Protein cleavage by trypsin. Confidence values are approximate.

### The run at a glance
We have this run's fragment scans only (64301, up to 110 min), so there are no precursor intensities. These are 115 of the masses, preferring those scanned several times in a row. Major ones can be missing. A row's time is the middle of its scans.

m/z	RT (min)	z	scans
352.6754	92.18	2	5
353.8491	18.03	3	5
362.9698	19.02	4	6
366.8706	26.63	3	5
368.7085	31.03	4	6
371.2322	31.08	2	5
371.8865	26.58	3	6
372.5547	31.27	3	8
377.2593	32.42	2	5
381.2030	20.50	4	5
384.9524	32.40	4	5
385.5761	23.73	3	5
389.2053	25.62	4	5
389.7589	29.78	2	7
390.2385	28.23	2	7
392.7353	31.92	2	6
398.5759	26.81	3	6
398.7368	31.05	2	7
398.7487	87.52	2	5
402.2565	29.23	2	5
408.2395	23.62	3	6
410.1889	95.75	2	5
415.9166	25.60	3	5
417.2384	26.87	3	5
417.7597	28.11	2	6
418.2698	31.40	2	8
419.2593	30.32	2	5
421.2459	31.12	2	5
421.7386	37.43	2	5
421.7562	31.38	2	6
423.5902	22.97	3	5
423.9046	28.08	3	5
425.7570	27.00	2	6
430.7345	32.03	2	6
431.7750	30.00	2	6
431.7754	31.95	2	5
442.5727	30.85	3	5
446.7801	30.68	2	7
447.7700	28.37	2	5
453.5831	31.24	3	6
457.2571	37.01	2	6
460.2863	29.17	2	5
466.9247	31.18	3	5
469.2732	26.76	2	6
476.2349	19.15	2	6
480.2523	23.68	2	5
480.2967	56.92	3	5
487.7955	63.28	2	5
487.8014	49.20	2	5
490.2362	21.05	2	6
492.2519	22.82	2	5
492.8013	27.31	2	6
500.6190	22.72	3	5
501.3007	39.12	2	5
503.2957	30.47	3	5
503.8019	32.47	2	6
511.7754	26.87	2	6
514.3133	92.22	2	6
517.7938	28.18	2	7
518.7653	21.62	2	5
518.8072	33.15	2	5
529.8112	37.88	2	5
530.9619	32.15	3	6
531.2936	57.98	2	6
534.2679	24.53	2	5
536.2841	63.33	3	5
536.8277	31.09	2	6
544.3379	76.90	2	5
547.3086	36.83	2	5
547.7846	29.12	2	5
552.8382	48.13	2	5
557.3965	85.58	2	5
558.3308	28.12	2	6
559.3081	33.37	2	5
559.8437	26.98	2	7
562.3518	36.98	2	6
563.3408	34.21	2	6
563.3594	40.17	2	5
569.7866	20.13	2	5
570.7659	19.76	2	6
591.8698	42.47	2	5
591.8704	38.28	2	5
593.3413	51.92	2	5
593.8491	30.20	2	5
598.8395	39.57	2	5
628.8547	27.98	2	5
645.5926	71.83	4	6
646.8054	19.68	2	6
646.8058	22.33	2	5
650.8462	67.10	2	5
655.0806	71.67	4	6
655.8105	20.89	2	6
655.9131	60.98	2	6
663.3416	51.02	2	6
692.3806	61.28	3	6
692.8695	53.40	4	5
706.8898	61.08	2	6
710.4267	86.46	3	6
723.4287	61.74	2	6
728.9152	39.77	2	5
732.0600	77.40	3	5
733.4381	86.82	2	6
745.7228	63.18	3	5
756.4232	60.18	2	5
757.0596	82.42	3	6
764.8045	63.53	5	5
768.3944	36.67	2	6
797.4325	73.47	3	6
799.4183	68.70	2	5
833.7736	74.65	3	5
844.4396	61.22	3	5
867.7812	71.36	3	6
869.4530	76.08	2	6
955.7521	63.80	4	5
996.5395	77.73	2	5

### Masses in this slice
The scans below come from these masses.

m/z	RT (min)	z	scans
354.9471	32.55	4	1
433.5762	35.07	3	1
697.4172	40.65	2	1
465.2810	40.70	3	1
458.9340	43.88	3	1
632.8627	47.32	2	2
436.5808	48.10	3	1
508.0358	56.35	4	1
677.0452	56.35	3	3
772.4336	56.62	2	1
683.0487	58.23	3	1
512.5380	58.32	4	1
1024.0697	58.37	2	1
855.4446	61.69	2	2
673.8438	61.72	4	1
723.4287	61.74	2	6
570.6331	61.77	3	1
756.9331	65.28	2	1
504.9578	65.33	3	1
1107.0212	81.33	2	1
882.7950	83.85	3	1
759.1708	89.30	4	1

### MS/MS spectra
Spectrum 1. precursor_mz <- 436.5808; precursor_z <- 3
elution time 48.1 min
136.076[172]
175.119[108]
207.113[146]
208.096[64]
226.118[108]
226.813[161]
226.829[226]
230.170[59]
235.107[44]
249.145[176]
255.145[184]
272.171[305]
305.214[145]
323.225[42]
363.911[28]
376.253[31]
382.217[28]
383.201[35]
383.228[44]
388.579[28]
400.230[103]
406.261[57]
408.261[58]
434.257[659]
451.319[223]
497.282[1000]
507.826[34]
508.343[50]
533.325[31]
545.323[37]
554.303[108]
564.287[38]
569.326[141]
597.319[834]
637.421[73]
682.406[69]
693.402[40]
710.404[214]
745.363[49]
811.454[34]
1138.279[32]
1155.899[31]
Putative peptide: [+304.2071]-EYLTPQPR (0.99)
Labelled peaks: y4 at 497.282, b2 at 597.319, b1 at 434.257, y2 at 272.171, b3 at 710.404, y2-NH3 at 255.145, y4^2+ at 249.145, Y immonium at 136.076, whole tag at 305.214, a2 at 569.326, internal PQ at 226.118, y1 at 175.119, y3 at 400.230, a3 at 682.406, a1 at 406.261, y6-H2O at 693.402, y3-NH3 at 383.201, b4 at 811.454, y3-H2O at 382.217

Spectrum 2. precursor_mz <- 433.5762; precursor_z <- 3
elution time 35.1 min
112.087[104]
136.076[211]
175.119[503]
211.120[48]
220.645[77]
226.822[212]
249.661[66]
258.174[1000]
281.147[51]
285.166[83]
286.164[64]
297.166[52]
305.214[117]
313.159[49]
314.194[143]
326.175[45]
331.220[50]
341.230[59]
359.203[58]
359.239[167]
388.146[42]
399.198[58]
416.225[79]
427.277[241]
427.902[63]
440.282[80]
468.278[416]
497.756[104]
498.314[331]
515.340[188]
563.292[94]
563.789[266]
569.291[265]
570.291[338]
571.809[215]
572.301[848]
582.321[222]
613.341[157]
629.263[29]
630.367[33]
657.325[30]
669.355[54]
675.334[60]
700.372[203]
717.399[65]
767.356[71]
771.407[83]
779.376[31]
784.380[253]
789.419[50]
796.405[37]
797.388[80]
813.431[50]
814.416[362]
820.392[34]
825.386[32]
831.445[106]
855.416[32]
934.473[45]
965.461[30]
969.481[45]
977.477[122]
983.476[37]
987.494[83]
Putative peptide: [+304.2071]-YNSDALRR (0.99)
Labelled peaks: y4^2+ at 258.174, y1 at 175.119, b1 at 468.278, y7-NH3 at 814.416, y4-NH3 at 498.314, b4 at 784.380, y3-NH3 at 427.277, b2 at 582.321, Y immonium at 136.076, y6-NH3 at 700.372, y4 at 515.340, y5-NH3 at 613.341, y2-NH3 at 314.194, whole tag at 305.214, y7 at 831.445, R-NH3 immonium at 112.087, a1 at 440.282, y7^2+ at 416.225, b4-NH3 at 767.356, y4-NH3^2+ at 249.661, y6 at 717.399, precursor-NH3^3+ at 427.902, internal ALR at 341.230, y6^2+ at 359.203, b3 at 669.355, y2 at 331.220, y7-H2O at 813.431, internal NSDA at 388.146, y5 at 630.367, b5 at 855.416

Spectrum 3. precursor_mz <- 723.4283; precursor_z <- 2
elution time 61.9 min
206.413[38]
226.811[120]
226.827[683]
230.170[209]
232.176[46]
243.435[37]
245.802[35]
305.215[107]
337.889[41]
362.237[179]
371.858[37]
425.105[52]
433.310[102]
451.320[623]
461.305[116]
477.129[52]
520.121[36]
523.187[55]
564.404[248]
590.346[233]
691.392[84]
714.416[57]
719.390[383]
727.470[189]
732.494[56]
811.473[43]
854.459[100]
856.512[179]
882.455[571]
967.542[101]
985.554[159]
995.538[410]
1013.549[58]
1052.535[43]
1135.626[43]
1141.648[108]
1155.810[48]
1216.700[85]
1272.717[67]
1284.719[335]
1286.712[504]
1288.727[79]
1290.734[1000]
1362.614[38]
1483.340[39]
Putative peptide: [+304.2071]-GVEEYIK[+304.2071] (0.99)
Labelled peaks: y1 at 451.320, b5 at 882.455, b6 at 995.538, b4 at 719.390, y2 at 564.404, b3 at 590.346, y3 at 727.470, b1 at 362.237, y4 at 856.512, y5 at 985.554, b2 at 461.305, whole tag at 305.215, a2 at 433.310, y5-H2O at 967.542, a5 at 854.459, a4 at 691.392

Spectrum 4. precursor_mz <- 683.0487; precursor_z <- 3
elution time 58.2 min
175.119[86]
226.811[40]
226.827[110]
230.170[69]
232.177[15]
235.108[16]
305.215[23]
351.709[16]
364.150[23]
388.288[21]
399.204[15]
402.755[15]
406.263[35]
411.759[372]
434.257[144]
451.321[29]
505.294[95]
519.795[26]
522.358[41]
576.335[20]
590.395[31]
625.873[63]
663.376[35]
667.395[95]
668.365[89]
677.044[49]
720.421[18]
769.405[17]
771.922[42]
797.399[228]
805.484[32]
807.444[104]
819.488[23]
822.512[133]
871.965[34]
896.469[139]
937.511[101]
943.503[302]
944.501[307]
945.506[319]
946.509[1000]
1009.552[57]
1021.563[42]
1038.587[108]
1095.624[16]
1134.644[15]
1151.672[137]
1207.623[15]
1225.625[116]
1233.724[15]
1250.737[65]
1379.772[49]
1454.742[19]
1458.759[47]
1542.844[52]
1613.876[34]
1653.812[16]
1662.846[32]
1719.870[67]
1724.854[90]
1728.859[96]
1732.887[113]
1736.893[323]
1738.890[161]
Putative peptide: [+304.2071]-EAYEVLTDSQK[+304.2071]R (0.99)
Labelled peaks: y4^2+ at 411.759, b4 at 797.399, b1 at 434.257, b5 at 896.469, y7 at 1151.672, y4 at 822.512, b8 at 1225.625, y6 at 1038.587, y11^2+ at 807.444, b2 at 505.294, y1 at 175.119, y8 at 1250.737, y8^2+ at 625.873, b6 at 1009.552, y10 at 1542.844, y9 at 1379.772, precursor-H2O^3+ at 677.044, y10^2+ at 771.922, y6-NH3 at 1021.563, a1 at 406.263, y11 at 1613.876, y4-NH3 at 805.484, y2-NH3 at 590.395, y6^2+ at 519.795, whole tag at 305.215, internal AYE at 364.150, y7^2+ at 576.335, a4 at 769.405, y7-NH3 at 1134.644, b8-H2O at 1207.623, y4-H2O^2+ at 402.755

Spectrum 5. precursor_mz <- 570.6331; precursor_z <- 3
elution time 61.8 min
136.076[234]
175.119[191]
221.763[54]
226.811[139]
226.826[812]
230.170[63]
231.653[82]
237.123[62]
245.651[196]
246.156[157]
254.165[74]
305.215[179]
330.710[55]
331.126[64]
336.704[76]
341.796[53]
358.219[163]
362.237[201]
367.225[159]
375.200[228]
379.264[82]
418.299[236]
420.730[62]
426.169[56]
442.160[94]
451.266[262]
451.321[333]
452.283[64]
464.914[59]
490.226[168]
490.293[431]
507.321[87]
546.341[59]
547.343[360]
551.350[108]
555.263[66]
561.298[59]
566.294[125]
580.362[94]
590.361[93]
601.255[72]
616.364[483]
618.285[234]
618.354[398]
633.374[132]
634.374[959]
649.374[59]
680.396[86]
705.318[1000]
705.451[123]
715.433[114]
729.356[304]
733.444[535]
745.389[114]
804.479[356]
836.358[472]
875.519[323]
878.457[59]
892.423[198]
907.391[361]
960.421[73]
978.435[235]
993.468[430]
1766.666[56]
Putative peptide: [+304.2071]-GQQVTYYDYIR (0.99)
Labelled peaks: b2 at 490.293, y7 at 993.468, b3 at 618.354, y5 at 729.356, y3 at 451.266, Y immonium at 136.076, b1 at 362.237, y6 at 892.423, y1 at 175.119, whole tag at 305.215, y4 at 566.294, internal YYD at 442.160, a3 at 590.361
Likely co-fragmented peptide: [+304.2071]-LESVAAMSQDEAR (3+), giving y2 at 246.156, y3 at 375.200, y4 at 490.226, b2 at 547.343, y5 at 618.285, b3 at 634.374, y6 at 705.318, b4 at 733.444, b5 at 804.479, y7 at 836.358, b6 at 875.519, y8 at 907.391, y9 at 978.435

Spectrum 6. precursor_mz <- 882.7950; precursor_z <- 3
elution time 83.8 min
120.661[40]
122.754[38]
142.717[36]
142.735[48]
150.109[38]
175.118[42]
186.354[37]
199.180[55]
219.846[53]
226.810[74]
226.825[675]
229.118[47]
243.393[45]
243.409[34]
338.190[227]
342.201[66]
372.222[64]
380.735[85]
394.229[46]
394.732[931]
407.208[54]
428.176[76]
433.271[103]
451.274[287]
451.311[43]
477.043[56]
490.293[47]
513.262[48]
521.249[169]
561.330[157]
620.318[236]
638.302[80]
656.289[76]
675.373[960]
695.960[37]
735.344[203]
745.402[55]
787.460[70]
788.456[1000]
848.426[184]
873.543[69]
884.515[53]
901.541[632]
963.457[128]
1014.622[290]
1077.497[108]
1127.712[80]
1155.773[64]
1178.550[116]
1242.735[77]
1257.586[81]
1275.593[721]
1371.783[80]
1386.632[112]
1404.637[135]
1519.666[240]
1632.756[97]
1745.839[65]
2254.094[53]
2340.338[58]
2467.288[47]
Putative peptide: [+304.2071]-QGANLLLLDEPTNDLDVNTMR (0.99)
Labelled peaks: b5 at 788.456, b4 at 675.373, y11 at 1275.593, b6 at 901.541, b7 at 1014.622, y13 at 1519.666, y5 at 620.318, y6 at 735.344, y7 at 848.426, y4 at 521.249, b3 at 561.330, y12 at 1404.637, y8 at 963.457, y10 at 1178.550, y12-H2O at 1386.632, y9 at 1077.497, b1 at 433.271, y14 at 1632.756, y11-H2O at 1257.586, b8 at 1127.712, b10 at 1371.783, y11^2+ at 638.302, b9 at 1242.735, internal PTND at 428.176, internal PTNDLD at 656.289, a6 at 873.543, internal LLD at 342.201, y15 at 1745.839, y3 at 407.208, b6-NH3 at 884.515, internal LD at 229.118, b2 at 490.293, y1 at 175.118

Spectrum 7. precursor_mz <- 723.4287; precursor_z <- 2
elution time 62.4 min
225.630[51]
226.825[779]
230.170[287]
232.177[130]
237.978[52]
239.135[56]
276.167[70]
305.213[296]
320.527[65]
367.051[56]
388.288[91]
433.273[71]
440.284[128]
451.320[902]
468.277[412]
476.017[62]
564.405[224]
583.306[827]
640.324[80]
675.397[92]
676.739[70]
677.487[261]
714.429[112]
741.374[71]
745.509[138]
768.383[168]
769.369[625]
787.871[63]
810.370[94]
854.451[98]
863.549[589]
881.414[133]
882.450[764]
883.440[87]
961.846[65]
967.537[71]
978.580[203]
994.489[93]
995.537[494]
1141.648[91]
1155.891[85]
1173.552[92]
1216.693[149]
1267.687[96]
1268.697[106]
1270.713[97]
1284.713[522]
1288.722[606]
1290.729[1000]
Putative peptide: [+304.2071]-YN[+0.9840]GELIK[+304.2071] (0.99)
Labelled peaks: y1 at 451.320, b2 at 583.306, b5 at 882.450, b4 at 769.369, y5 at 863.549, b6 at 995.537, b1 at 468.277, whole tag at 305.213, y3 at 677.487, y2 at 564.405, y6 at 978.580, a1 at 440.284, precursor-H2O^2+ at 714.429, b3 at 640.324, a4 at 741.374, a6 at 967.537

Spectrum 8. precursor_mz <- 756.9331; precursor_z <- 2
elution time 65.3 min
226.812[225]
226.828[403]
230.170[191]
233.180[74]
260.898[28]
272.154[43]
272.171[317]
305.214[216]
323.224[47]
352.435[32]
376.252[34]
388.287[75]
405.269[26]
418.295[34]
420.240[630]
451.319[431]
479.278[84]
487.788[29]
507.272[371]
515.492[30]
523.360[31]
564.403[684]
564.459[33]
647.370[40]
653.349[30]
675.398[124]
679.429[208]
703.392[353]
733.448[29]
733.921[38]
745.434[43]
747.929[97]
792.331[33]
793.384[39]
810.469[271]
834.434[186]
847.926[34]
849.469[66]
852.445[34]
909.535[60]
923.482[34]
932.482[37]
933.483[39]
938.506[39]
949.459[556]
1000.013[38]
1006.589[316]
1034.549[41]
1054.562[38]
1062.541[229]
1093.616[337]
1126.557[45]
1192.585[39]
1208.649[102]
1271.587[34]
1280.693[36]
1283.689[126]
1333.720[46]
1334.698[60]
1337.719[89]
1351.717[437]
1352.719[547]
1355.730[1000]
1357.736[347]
Putative peptide: [+304.2071]-DSPVMDLK[+304.2071] (0.99)
Labelled peaks: y2 at 564.403, b1 at 420.240, b6 at 949.459, y1 at 451.319, b2 at 507.272, b4 at 703.392, y7 at 1093.616, y6 at 1006.589, y4 at 810.469, b7 at 1062.541, whole tag at 305.214, y3 at 679.429, b5 at 834.434, a4 at 675.398, precursor-H2O^2+ at 747.929, a2 at 479.278, y5 at 909.535, a7 at 1034.549

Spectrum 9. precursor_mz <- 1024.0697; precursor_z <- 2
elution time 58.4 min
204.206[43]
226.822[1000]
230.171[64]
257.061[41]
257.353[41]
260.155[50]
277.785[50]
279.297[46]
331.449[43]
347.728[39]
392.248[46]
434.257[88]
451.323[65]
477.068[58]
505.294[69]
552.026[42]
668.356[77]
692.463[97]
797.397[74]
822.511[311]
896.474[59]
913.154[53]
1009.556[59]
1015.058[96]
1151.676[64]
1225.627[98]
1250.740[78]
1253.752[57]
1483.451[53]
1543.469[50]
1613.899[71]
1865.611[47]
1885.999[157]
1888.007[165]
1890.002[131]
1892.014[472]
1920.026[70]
Same neutral mass as scan 4, at another charge and at about the same time. The peaks in common include scan 4's b4, b5, b6, b8, y4, y7, y8 and y11.
Putative peptide: [+304.2071]-EAYEVLTDSQK[+304.2071]R (0.99)
Labelled peaks: y4 at 822.511, b8 at 1225.627, precursor-H2O^2+ at 1015.058, b1 at 434.257, y8 at 1250.740, b3 at 668.356, b4 at 797.397, y11 at 1613.899, b2 at 505.294, y7 at 1151.676, b6 at 1009.556, b5 at 896.474

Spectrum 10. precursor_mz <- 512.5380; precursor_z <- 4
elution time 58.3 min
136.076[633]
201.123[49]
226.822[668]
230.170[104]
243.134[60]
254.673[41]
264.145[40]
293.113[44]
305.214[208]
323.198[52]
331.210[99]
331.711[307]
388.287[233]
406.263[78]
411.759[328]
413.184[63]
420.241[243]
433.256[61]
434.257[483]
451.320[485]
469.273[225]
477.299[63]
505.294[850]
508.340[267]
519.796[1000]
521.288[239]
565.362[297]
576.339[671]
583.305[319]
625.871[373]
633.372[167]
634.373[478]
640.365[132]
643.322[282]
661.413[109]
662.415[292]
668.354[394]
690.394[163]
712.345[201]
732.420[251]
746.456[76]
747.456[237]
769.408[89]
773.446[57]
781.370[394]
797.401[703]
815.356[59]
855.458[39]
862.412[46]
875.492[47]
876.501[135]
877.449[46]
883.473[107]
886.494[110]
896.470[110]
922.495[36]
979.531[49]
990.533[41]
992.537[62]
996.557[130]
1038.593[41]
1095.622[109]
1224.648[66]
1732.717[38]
Same neutral mass as scan 4, at another charge and at about the same time. Recurring here: scan 4's b2, b4, b5, y4^2+, y6, y6^2+, y7^2+ and y8^2+.
Putative peptide: [+304.2071]-EAYEVLTDSQK[+304.2071]R (0.99)
Labelled peaks: y6^2+ at 519.796, b2 at 505.294, b4 at 797.401, y7^2+ at 576.339, Y immonium at 136.076, b1 at 434.257, b3 at 668.354, y8^2+ at 625.871, y4^2+ at 411.759, y5^2+ at 469.273, whole tag at 305.214, y9^2+ at 690.394, a3 at 640.365, b5 at 896.470, a4 at 769.408, a1 at 406.263, a2 at 477.299, internal YE at 293.113, y6 at 1038.593

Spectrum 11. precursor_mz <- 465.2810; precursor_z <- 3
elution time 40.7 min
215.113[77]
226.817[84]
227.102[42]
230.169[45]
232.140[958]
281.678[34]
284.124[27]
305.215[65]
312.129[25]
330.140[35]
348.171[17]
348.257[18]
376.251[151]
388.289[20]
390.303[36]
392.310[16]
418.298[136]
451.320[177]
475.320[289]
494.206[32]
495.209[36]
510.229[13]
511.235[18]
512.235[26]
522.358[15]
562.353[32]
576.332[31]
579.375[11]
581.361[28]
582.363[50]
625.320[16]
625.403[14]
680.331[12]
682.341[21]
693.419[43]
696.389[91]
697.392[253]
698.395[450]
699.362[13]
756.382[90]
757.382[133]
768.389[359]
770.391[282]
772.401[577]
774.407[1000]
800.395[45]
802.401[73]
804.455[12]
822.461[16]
Putative peptide: [+304.2071]-AVPEGGQK[+304.2071] (0.90)
Labelled peaks: b2 at 475.320, y1 at 451.320, b1 at 376.251, whole tag at 305.215, y4 at 693.419, y2-NH3^2+ at 281.678, y2-NH3 at 562.353, a1 at 348.257, y5 at 822.461, y5-H2O at 804.455, y2 at 579.375

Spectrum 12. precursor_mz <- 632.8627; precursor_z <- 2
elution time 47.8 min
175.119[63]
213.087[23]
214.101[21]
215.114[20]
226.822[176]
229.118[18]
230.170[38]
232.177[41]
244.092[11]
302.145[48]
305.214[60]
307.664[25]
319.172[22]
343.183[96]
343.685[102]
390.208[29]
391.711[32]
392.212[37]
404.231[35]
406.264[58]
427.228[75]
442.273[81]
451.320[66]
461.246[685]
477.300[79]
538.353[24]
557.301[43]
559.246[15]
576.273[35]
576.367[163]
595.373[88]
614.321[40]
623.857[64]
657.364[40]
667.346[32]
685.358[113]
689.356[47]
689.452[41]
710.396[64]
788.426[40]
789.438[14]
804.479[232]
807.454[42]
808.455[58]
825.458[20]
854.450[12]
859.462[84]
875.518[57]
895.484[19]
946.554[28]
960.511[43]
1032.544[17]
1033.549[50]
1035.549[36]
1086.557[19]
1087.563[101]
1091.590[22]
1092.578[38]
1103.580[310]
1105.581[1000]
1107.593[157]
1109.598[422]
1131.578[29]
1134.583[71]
Putative peptide: [+304.2071]-TAVIN[+0.9840]AASGR (0.99)
Labelled peaks: y5 at 461.246, b5 at 804.479, b3 at 576.367, y9 at 859.462, b2 at 477.300, precursor-H2O^2+ at 623.857, y1 at 175.119, whole tag at 305.214, b1 at 406.264, b6 at 875.518, y3-NH3 at 302.145, y7 at 689.356, b4 at 689.452, y8 at 788.426, y6 at 576.273, y4 at 390.208, b7 at 946.554, y3 at 319.172, y2-NH3 at 215.114, y6-NH3 at 559.246

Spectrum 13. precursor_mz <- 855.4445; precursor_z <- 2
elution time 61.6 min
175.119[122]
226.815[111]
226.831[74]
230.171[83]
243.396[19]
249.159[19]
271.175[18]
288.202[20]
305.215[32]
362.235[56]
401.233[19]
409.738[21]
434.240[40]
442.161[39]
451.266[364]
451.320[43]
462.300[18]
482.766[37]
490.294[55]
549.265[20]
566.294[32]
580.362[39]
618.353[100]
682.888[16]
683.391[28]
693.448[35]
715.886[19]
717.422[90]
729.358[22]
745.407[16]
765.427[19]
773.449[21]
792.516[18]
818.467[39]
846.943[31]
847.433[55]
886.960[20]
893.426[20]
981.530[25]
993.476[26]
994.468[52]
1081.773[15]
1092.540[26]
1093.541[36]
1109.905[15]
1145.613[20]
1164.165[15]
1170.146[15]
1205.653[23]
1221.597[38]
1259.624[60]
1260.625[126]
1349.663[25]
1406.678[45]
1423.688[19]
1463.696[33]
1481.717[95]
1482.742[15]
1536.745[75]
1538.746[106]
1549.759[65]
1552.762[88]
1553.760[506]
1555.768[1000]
Same neutral mass as scan 5, at another charge and at about the same time. Shared peaks include scan 5's b1, b2, b3, y1, y3, y4, y5 and y7.
Putative peptide: [+304.2071]-GQQVTYYDYIR (0.99)
Labelled peaks: y3 at 451.266, y1 at 175.119, b3 at 618.353, b4 at 717.422, b8 at 1259.624, b1 at 362.235, b2 at 490.294, y3-NH3 at 434.240, b5 at 818.467, internal YYD at 442.161, y4 at 566.294, whole tag at 305.215, y7 at 993.476, y8 at 1092.540, b6 at 981.530, y5 at 729.358, y4-NH3 at 549.265, y2 at 288.202, a2 at 462.300, y2-NH3 at 271.175

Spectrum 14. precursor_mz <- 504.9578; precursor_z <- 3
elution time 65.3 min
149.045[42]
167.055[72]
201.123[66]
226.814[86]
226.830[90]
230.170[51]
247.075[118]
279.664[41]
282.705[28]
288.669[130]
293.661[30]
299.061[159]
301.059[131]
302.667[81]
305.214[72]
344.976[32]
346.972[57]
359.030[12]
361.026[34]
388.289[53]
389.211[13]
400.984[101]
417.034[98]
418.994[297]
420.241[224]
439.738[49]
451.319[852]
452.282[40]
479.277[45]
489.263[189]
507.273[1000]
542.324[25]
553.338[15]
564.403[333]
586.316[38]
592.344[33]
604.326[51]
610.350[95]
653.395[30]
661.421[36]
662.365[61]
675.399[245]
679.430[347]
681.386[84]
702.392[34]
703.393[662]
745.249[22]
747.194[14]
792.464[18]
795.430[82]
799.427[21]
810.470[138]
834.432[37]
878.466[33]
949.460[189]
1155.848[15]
Same neutral mass as scan 8, at another charge and at about the same time. Recurring here: scan 8's b2, b4, b5, b6, y1, y2, y3 and y4.
Putative peptide: [+304.2071]-DSPVMDLK[+304.2071] (0.99)
Labelled peaks: b2 at 507.273, y1 at 451.319, b4 at 703.393, y3 at 679.430, y2 at 564.403, a4 at 675.399, b1 at 420.241, b2-H2O at 489.263, b6 at 949.460, y4 at 810.470, internal MD at 247.075, whole tag at 305.214, b3 at 604.326, a2 at 479.277, b3-H2O at 586.316, b5 at 834.432, y3-H2O at 661.421, y2^2+ at 282.705, y4-H2O at 792.464

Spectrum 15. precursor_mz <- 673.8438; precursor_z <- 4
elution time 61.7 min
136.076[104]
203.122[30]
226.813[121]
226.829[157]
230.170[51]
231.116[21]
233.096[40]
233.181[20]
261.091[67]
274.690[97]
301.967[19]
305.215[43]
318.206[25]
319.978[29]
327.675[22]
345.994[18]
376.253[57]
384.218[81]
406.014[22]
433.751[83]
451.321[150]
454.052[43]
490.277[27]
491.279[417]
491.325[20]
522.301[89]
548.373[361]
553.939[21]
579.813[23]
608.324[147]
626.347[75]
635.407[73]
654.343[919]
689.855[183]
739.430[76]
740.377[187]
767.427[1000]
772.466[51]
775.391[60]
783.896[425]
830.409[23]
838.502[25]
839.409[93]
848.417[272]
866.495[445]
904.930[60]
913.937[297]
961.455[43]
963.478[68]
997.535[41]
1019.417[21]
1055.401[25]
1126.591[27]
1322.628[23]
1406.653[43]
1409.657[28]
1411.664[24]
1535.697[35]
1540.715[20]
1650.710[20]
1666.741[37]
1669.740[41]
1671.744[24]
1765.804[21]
Putative peptide: [+304.2071]-ADYLVMESTYGDRDHSPK[+304.2071] (0.99)
Labelled peaks: b4 at 767.427, b3 at 654.343, b5 at 866.495, y11^2+ at 783.896, b2 at 491.279, y2 at 548.373, y13^2+ at 913.937, y12^2+ at 848.417, y10^2+ at 740.377, y9^2+ at 689.855, y1 at 451.321, y8^2+ at 608.324, Y immonium at 136.076, y2^2+ at 274.690, y12-H2O^2+ at 839.409, y6^2+ at 522.301, a4 at 739.430, a3 at 626.347, y3 at 635.407, y14^2+ at 963.478, internal ME at 261.091, y13-H2O^2+ at 904.930, b1 at 376.253, y4 at 772.466, whole tag at 305.215, b6 at 997.535, internal ME-CO at 233.096, internal VM-CO at 203.122, y3^2+ at 318.206, a5 at 838.502, y7^2+ at 579.813, internal VM at 231.116

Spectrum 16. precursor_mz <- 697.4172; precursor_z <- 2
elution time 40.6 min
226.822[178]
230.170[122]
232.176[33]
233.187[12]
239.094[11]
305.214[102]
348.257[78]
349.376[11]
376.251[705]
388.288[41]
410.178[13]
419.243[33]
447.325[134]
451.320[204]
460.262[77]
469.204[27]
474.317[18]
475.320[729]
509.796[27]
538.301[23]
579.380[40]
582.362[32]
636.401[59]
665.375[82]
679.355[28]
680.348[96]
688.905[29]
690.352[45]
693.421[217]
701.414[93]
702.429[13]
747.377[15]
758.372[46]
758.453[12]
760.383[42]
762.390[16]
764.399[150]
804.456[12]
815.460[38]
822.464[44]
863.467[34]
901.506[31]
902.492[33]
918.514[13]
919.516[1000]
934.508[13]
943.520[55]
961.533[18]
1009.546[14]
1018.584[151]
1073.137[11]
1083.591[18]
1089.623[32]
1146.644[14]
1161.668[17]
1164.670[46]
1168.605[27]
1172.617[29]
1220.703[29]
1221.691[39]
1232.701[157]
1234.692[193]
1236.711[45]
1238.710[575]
Same neutral mass as scan 11, in a different charge state and at about the same time. Recurring here: scan 11's b1, b2, y1, y2, y4 and y5.
Putative peptide: [+304.2071]-AVPEGGQK[+304.2071] (0.99)
Labelled peaks: y6 at 919.516, b2 at 475.320, b1 at 376.251, y4 at 693.421, y1 at 451.320, y7 at 1018.584, a2 at 447.325, whole tag at 305.214, b4 at 701.414, a1 at 348.257, y6^2+ at 460.262, y3 at 636.401, b7 at 943.520, y5 at 822.464, y2 at 579.380, b6 at 815.460, y6-NH3 at 902.492, y6-H2O at 901.506, precursor-NH3^2+ at 688.905, y7^2+ at 509.796, internal PEGGQ at 469.204, y5-H2O at 804.456

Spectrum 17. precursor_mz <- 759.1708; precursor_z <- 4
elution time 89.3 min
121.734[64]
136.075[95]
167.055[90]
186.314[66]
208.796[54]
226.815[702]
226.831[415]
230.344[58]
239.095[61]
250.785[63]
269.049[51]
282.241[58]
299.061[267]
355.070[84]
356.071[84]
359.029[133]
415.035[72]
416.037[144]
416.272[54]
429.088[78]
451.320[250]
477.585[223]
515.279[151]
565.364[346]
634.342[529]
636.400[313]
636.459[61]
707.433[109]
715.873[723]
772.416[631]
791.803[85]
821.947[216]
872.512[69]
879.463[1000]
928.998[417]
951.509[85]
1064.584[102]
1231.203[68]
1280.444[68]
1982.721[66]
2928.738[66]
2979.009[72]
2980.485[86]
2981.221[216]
Putative peptide: [+304.2071]-K[+304.2071]DEDGNYLVDVILDEAANK[+304.2071] (0.99)
Labelled peaks: b10^2+ at 879.463, b7^2+ at 715.873, b8^2+ at 772.416, b6^2+ at 634.342, b11^2+ at 928.998, y2 at 565.364, y3 at 636.400, y1 at 451.320, b9^2+ at 821.947, y4 at 707.433, y7 at 1064.584, Y immonium at 136.075, y6 at 951.509

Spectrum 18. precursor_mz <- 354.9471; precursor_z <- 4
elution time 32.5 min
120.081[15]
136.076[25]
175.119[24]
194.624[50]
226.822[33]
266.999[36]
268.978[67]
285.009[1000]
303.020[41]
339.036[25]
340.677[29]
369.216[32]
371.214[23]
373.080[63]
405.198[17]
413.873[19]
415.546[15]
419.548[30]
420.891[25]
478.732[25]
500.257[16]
Putative peptide: [+304.2071]-RFEYEGRR (0.99)
Labelled peaks: y3^2+ at 194.624, b3^2+ at 369.216, y5^2+ at 340.677, y7^2+ at 478.732, Y immonium at 136.076, y1 at 175.119, y3-NH3 at 371.214, y6^2+ at 405.198, y4-NH3 at 500.257, F immonium at 120.081

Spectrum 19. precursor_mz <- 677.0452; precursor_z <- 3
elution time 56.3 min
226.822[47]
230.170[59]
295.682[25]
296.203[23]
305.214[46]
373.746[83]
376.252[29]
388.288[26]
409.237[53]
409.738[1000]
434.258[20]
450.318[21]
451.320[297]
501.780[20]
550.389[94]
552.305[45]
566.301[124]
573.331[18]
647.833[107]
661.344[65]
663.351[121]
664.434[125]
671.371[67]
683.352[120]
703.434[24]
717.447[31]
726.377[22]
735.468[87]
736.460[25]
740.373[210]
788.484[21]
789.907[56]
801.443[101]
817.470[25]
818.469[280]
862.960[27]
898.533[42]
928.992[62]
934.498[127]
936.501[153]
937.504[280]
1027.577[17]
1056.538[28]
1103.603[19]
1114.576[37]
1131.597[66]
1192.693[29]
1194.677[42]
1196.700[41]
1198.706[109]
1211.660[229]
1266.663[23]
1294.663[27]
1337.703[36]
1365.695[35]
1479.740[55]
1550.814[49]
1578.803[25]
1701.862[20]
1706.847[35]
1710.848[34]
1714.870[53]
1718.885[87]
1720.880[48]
Putative peptide: [+304.2071]-ERLDPSEYANVK[+304.2071] (0.99)
Labelled peaks: b4^2+ at 409.738, y1 at 451.320, b4 at 818.469, y8 at 1211.660, b10^2+ at 740.373, y3 at 664.434, b7^2+ at 566.301, b9^2+ at 683.352, b8^2+ at 647.833, b4-NH3 at 801.443, y2 at 550.389, y4 at 735.468, precursor-NH3^3+ at 671.371, b7 at 1131.597, b11^2+ at 789.907, b10 at 1479.740, a11 at 1550.814, whole tag at 305.214, y5 at 898.533, b7-NH3 at 1114.576, a9 at 1337.703, b9 at 1365.695, b8 at 1294.663, b11 at 1578.803, b2^2+ at 295.682, a8 at 1266.663, b1 at 434.258, b6^2+ at 501.780, a7 at 1103.603, b2-NH3 at 573.331, y6 at 1027.577

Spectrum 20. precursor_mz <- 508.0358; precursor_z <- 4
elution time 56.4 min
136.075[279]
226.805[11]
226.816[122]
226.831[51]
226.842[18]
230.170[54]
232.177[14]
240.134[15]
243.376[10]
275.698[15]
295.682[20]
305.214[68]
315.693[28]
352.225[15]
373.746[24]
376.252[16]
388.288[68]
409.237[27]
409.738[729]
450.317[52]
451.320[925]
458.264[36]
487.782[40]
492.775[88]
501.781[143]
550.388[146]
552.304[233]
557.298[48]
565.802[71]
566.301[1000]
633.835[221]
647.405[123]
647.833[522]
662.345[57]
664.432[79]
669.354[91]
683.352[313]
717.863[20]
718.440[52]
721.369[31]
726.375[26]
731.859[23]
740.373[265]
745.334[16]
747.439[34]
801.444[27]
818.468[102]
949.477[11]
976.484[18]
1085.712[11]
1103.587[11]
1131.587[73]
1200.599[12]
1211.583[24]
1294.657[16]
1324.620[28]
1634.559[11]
Same neutral mass as scan 19, in a different charge state and at about the same time. Shared peaks include that scan's b7^2+, b8, b8^2+, b9^2+, b10^2+, y1, y2 and y3.
Putative peptide: [+304.2071]-ERLDPSEYANVK[+304.2071] (0.99)
Labelled peaks: b7^2+ at 566.301, y1 at 451.320, b4^2+ at 409.738, b8^2+ at 647.833, b9^2+ at 683.352, Y immonium at 136.075, b10^2+ at 740.373, y2 at 550.388, b6^2+ at 501.781, y3-NH3 at 647.405, b4 at 818.468, b6-H2O^2+ at 492.775, y3 at 664.432, b7 at 1131.587, whole tag at 305.214, y4-NH3 at 718.440, b7-H2O^2+ at 557.298, b5^2+ at 458.264, b4-NH3 at 801.444, b10-NH3^2+ at 731.859, b2^2+ at 295.682, b8 at 1294.657, y2^2+ at 275.698, b3^2+ at 352.225

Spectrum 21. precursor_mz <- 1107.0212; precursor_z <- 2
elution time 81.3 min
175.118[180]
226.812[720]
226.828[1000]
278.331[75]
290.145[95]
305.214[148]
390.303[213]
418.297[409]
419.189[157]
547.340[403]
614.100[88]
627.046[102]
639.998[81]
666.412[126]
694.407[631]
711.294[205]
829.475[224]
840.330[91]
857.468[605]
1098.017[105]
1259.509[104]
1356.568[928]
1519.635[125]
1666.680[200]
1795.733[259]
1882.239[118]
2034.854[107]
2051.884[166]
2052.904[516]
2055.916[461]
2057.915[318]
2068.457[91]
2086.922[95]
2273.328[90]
Putative peptide: [+304.2071]-IEFYPGNFTEYEEDR (0.99)
Labelled peaks: y11 at 1356.568, b3 at 694.407, b4 at 857.468, b1 at 418.297, b2 at 547.340, y14 at 1795.733, a4 at 829.475, a1 at 390.303, y5 at 711.294, y13 at 1666.680, y1 at 175.118, y3 at 419.189, whole tag at 305.214, a3 at 666.412, y12 at 1519.635, precursor-H2O^2+ at 1098.017, y10 at 1259.509, y2 at 290.145, y6 at 840.330

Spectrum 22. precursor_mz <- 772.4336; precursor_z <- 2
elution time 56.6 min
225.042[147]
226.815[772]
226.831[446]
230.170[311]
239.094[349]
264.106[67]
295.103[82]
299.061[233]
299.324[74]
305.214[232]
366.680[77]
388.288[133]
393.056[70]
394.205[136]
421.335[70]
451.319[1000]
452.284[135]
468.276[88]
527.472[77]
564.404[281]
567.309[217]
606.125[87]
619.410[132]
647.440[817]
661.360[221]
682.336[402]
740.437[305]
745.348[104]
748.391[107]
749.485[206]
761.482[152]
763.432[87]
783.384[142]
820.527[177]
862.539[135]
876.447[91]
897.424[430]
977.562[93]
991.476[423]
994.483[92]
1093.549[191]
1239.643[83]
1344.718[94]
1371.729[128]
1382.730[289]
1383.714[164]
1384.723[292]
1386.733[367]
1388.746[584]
Putative peptide: [+304.2071]-FDDTNPVK[+304.2071] (0.99)
Labelled peaks: y1 at 451.319, y3 at 647.440, b5 at 897.424, b3 at 682.336, whole tag at 305.214, b2 at 567.309, b7 at 1093.549, y4 at 761.482, b4 at 783.384, b1 at 452.284, y5 at 862.539, y6 at 977.562, b6 at 994.483, precursor-H2O^2+ at 763.432

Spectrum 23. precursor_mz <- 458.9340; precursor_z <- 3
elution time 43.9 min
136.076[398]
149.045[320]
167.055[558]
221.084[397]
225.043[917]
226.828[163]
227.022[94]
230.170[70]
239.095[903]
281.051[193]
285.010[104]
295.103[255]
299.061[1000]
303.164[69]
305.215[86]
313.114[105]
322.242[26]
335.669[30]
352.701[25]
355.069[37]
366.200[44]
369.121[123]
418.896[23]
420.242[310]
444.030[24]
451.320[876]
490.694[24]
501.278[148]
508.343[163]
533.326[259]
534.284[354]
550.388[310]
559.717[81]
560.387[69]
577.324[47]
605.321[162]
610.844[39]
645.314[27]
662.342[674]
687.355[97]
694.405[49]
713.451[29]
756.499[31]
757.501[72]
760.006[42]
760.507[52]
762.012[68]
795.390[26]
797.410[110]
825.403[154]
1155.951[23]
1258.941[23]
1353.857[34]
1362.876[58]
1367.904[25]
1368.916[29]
Putative peptide: [+304.2071]-DNAGYVK[+304.2071] (0.99)
Labelled peaks: y1 at 451.320, b4 at 662.342, Y immonium at 136.076, b2 at 534.284, b1 at 420.242, y2 at 550.388, b3 at 605.321, b5 at 825.403, a5 at 797.410, whole tag at 305.215, a3 at 577.324, y3 at 713.451, b4-NH3 at 645.314

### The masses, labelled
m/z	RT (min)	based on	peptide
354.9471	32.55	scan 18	[+304.2071]-RFEYEGRR
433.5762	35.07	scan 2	[+304.2071]-YNSDALRR
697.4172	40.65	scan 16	[+304.2071]-AVPEGGQK[+304.2071]
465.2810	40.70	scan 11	[+304.2071]-AVPEGGQK[+304.2071]
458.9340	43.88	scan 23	[+304.2071]-DNAGYVK[+304.2071]
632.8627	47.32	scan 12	[+304.2071]-TAVIN[+0.9840]AASGR
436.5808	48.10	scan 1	[+304.2071]-EYLTPQPR
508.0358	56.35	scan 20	[+304.2071]-ERLDPSEYANVK[+304.2071]
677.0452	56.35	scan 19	[+304.2071]-ERLDPSEYANVK[+304.2071]
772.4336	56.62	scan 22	[+304.2071]-FDDTNPVK[+304.2071]
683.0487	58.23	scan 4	[+304.2071]-EAYEVLTDSQK[+304.2071]R
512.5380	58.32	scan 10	[+304.2071]-EAYEVLTDSQK[+304.2071]R
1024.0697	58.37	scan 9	[+304.2071]-EAYEVLTDSQK[+304.2071]R
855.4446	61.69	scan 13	[+304.2071]-GQQVTYYDYIR
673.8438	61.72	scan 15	[+304.2071]-ADYLVMESTYGDRDHSPK[+304.2071]
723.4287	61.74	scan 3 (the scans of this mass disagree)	[+304.2071]-GVEEYIK[+304.2071]
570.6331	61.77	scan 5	[+304.2071]-GQQVTYYDYIR
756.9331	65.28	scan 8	[+304.2071]-DSPVMDLK[+304.2071]
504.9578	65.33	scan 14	[+304.2071]-DSPVMDLK[+304.2071]
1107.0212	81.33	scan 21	[+304.2071]-IEFYPGNFTEYEEDR
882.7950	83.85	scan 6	[+304.2071]-QGANLLLLDEPTNDLDVNTMR
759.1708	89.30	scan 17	[+304.2071]-K[+304.2071]DEDGNYLVDVILDEAANK[+304.2071]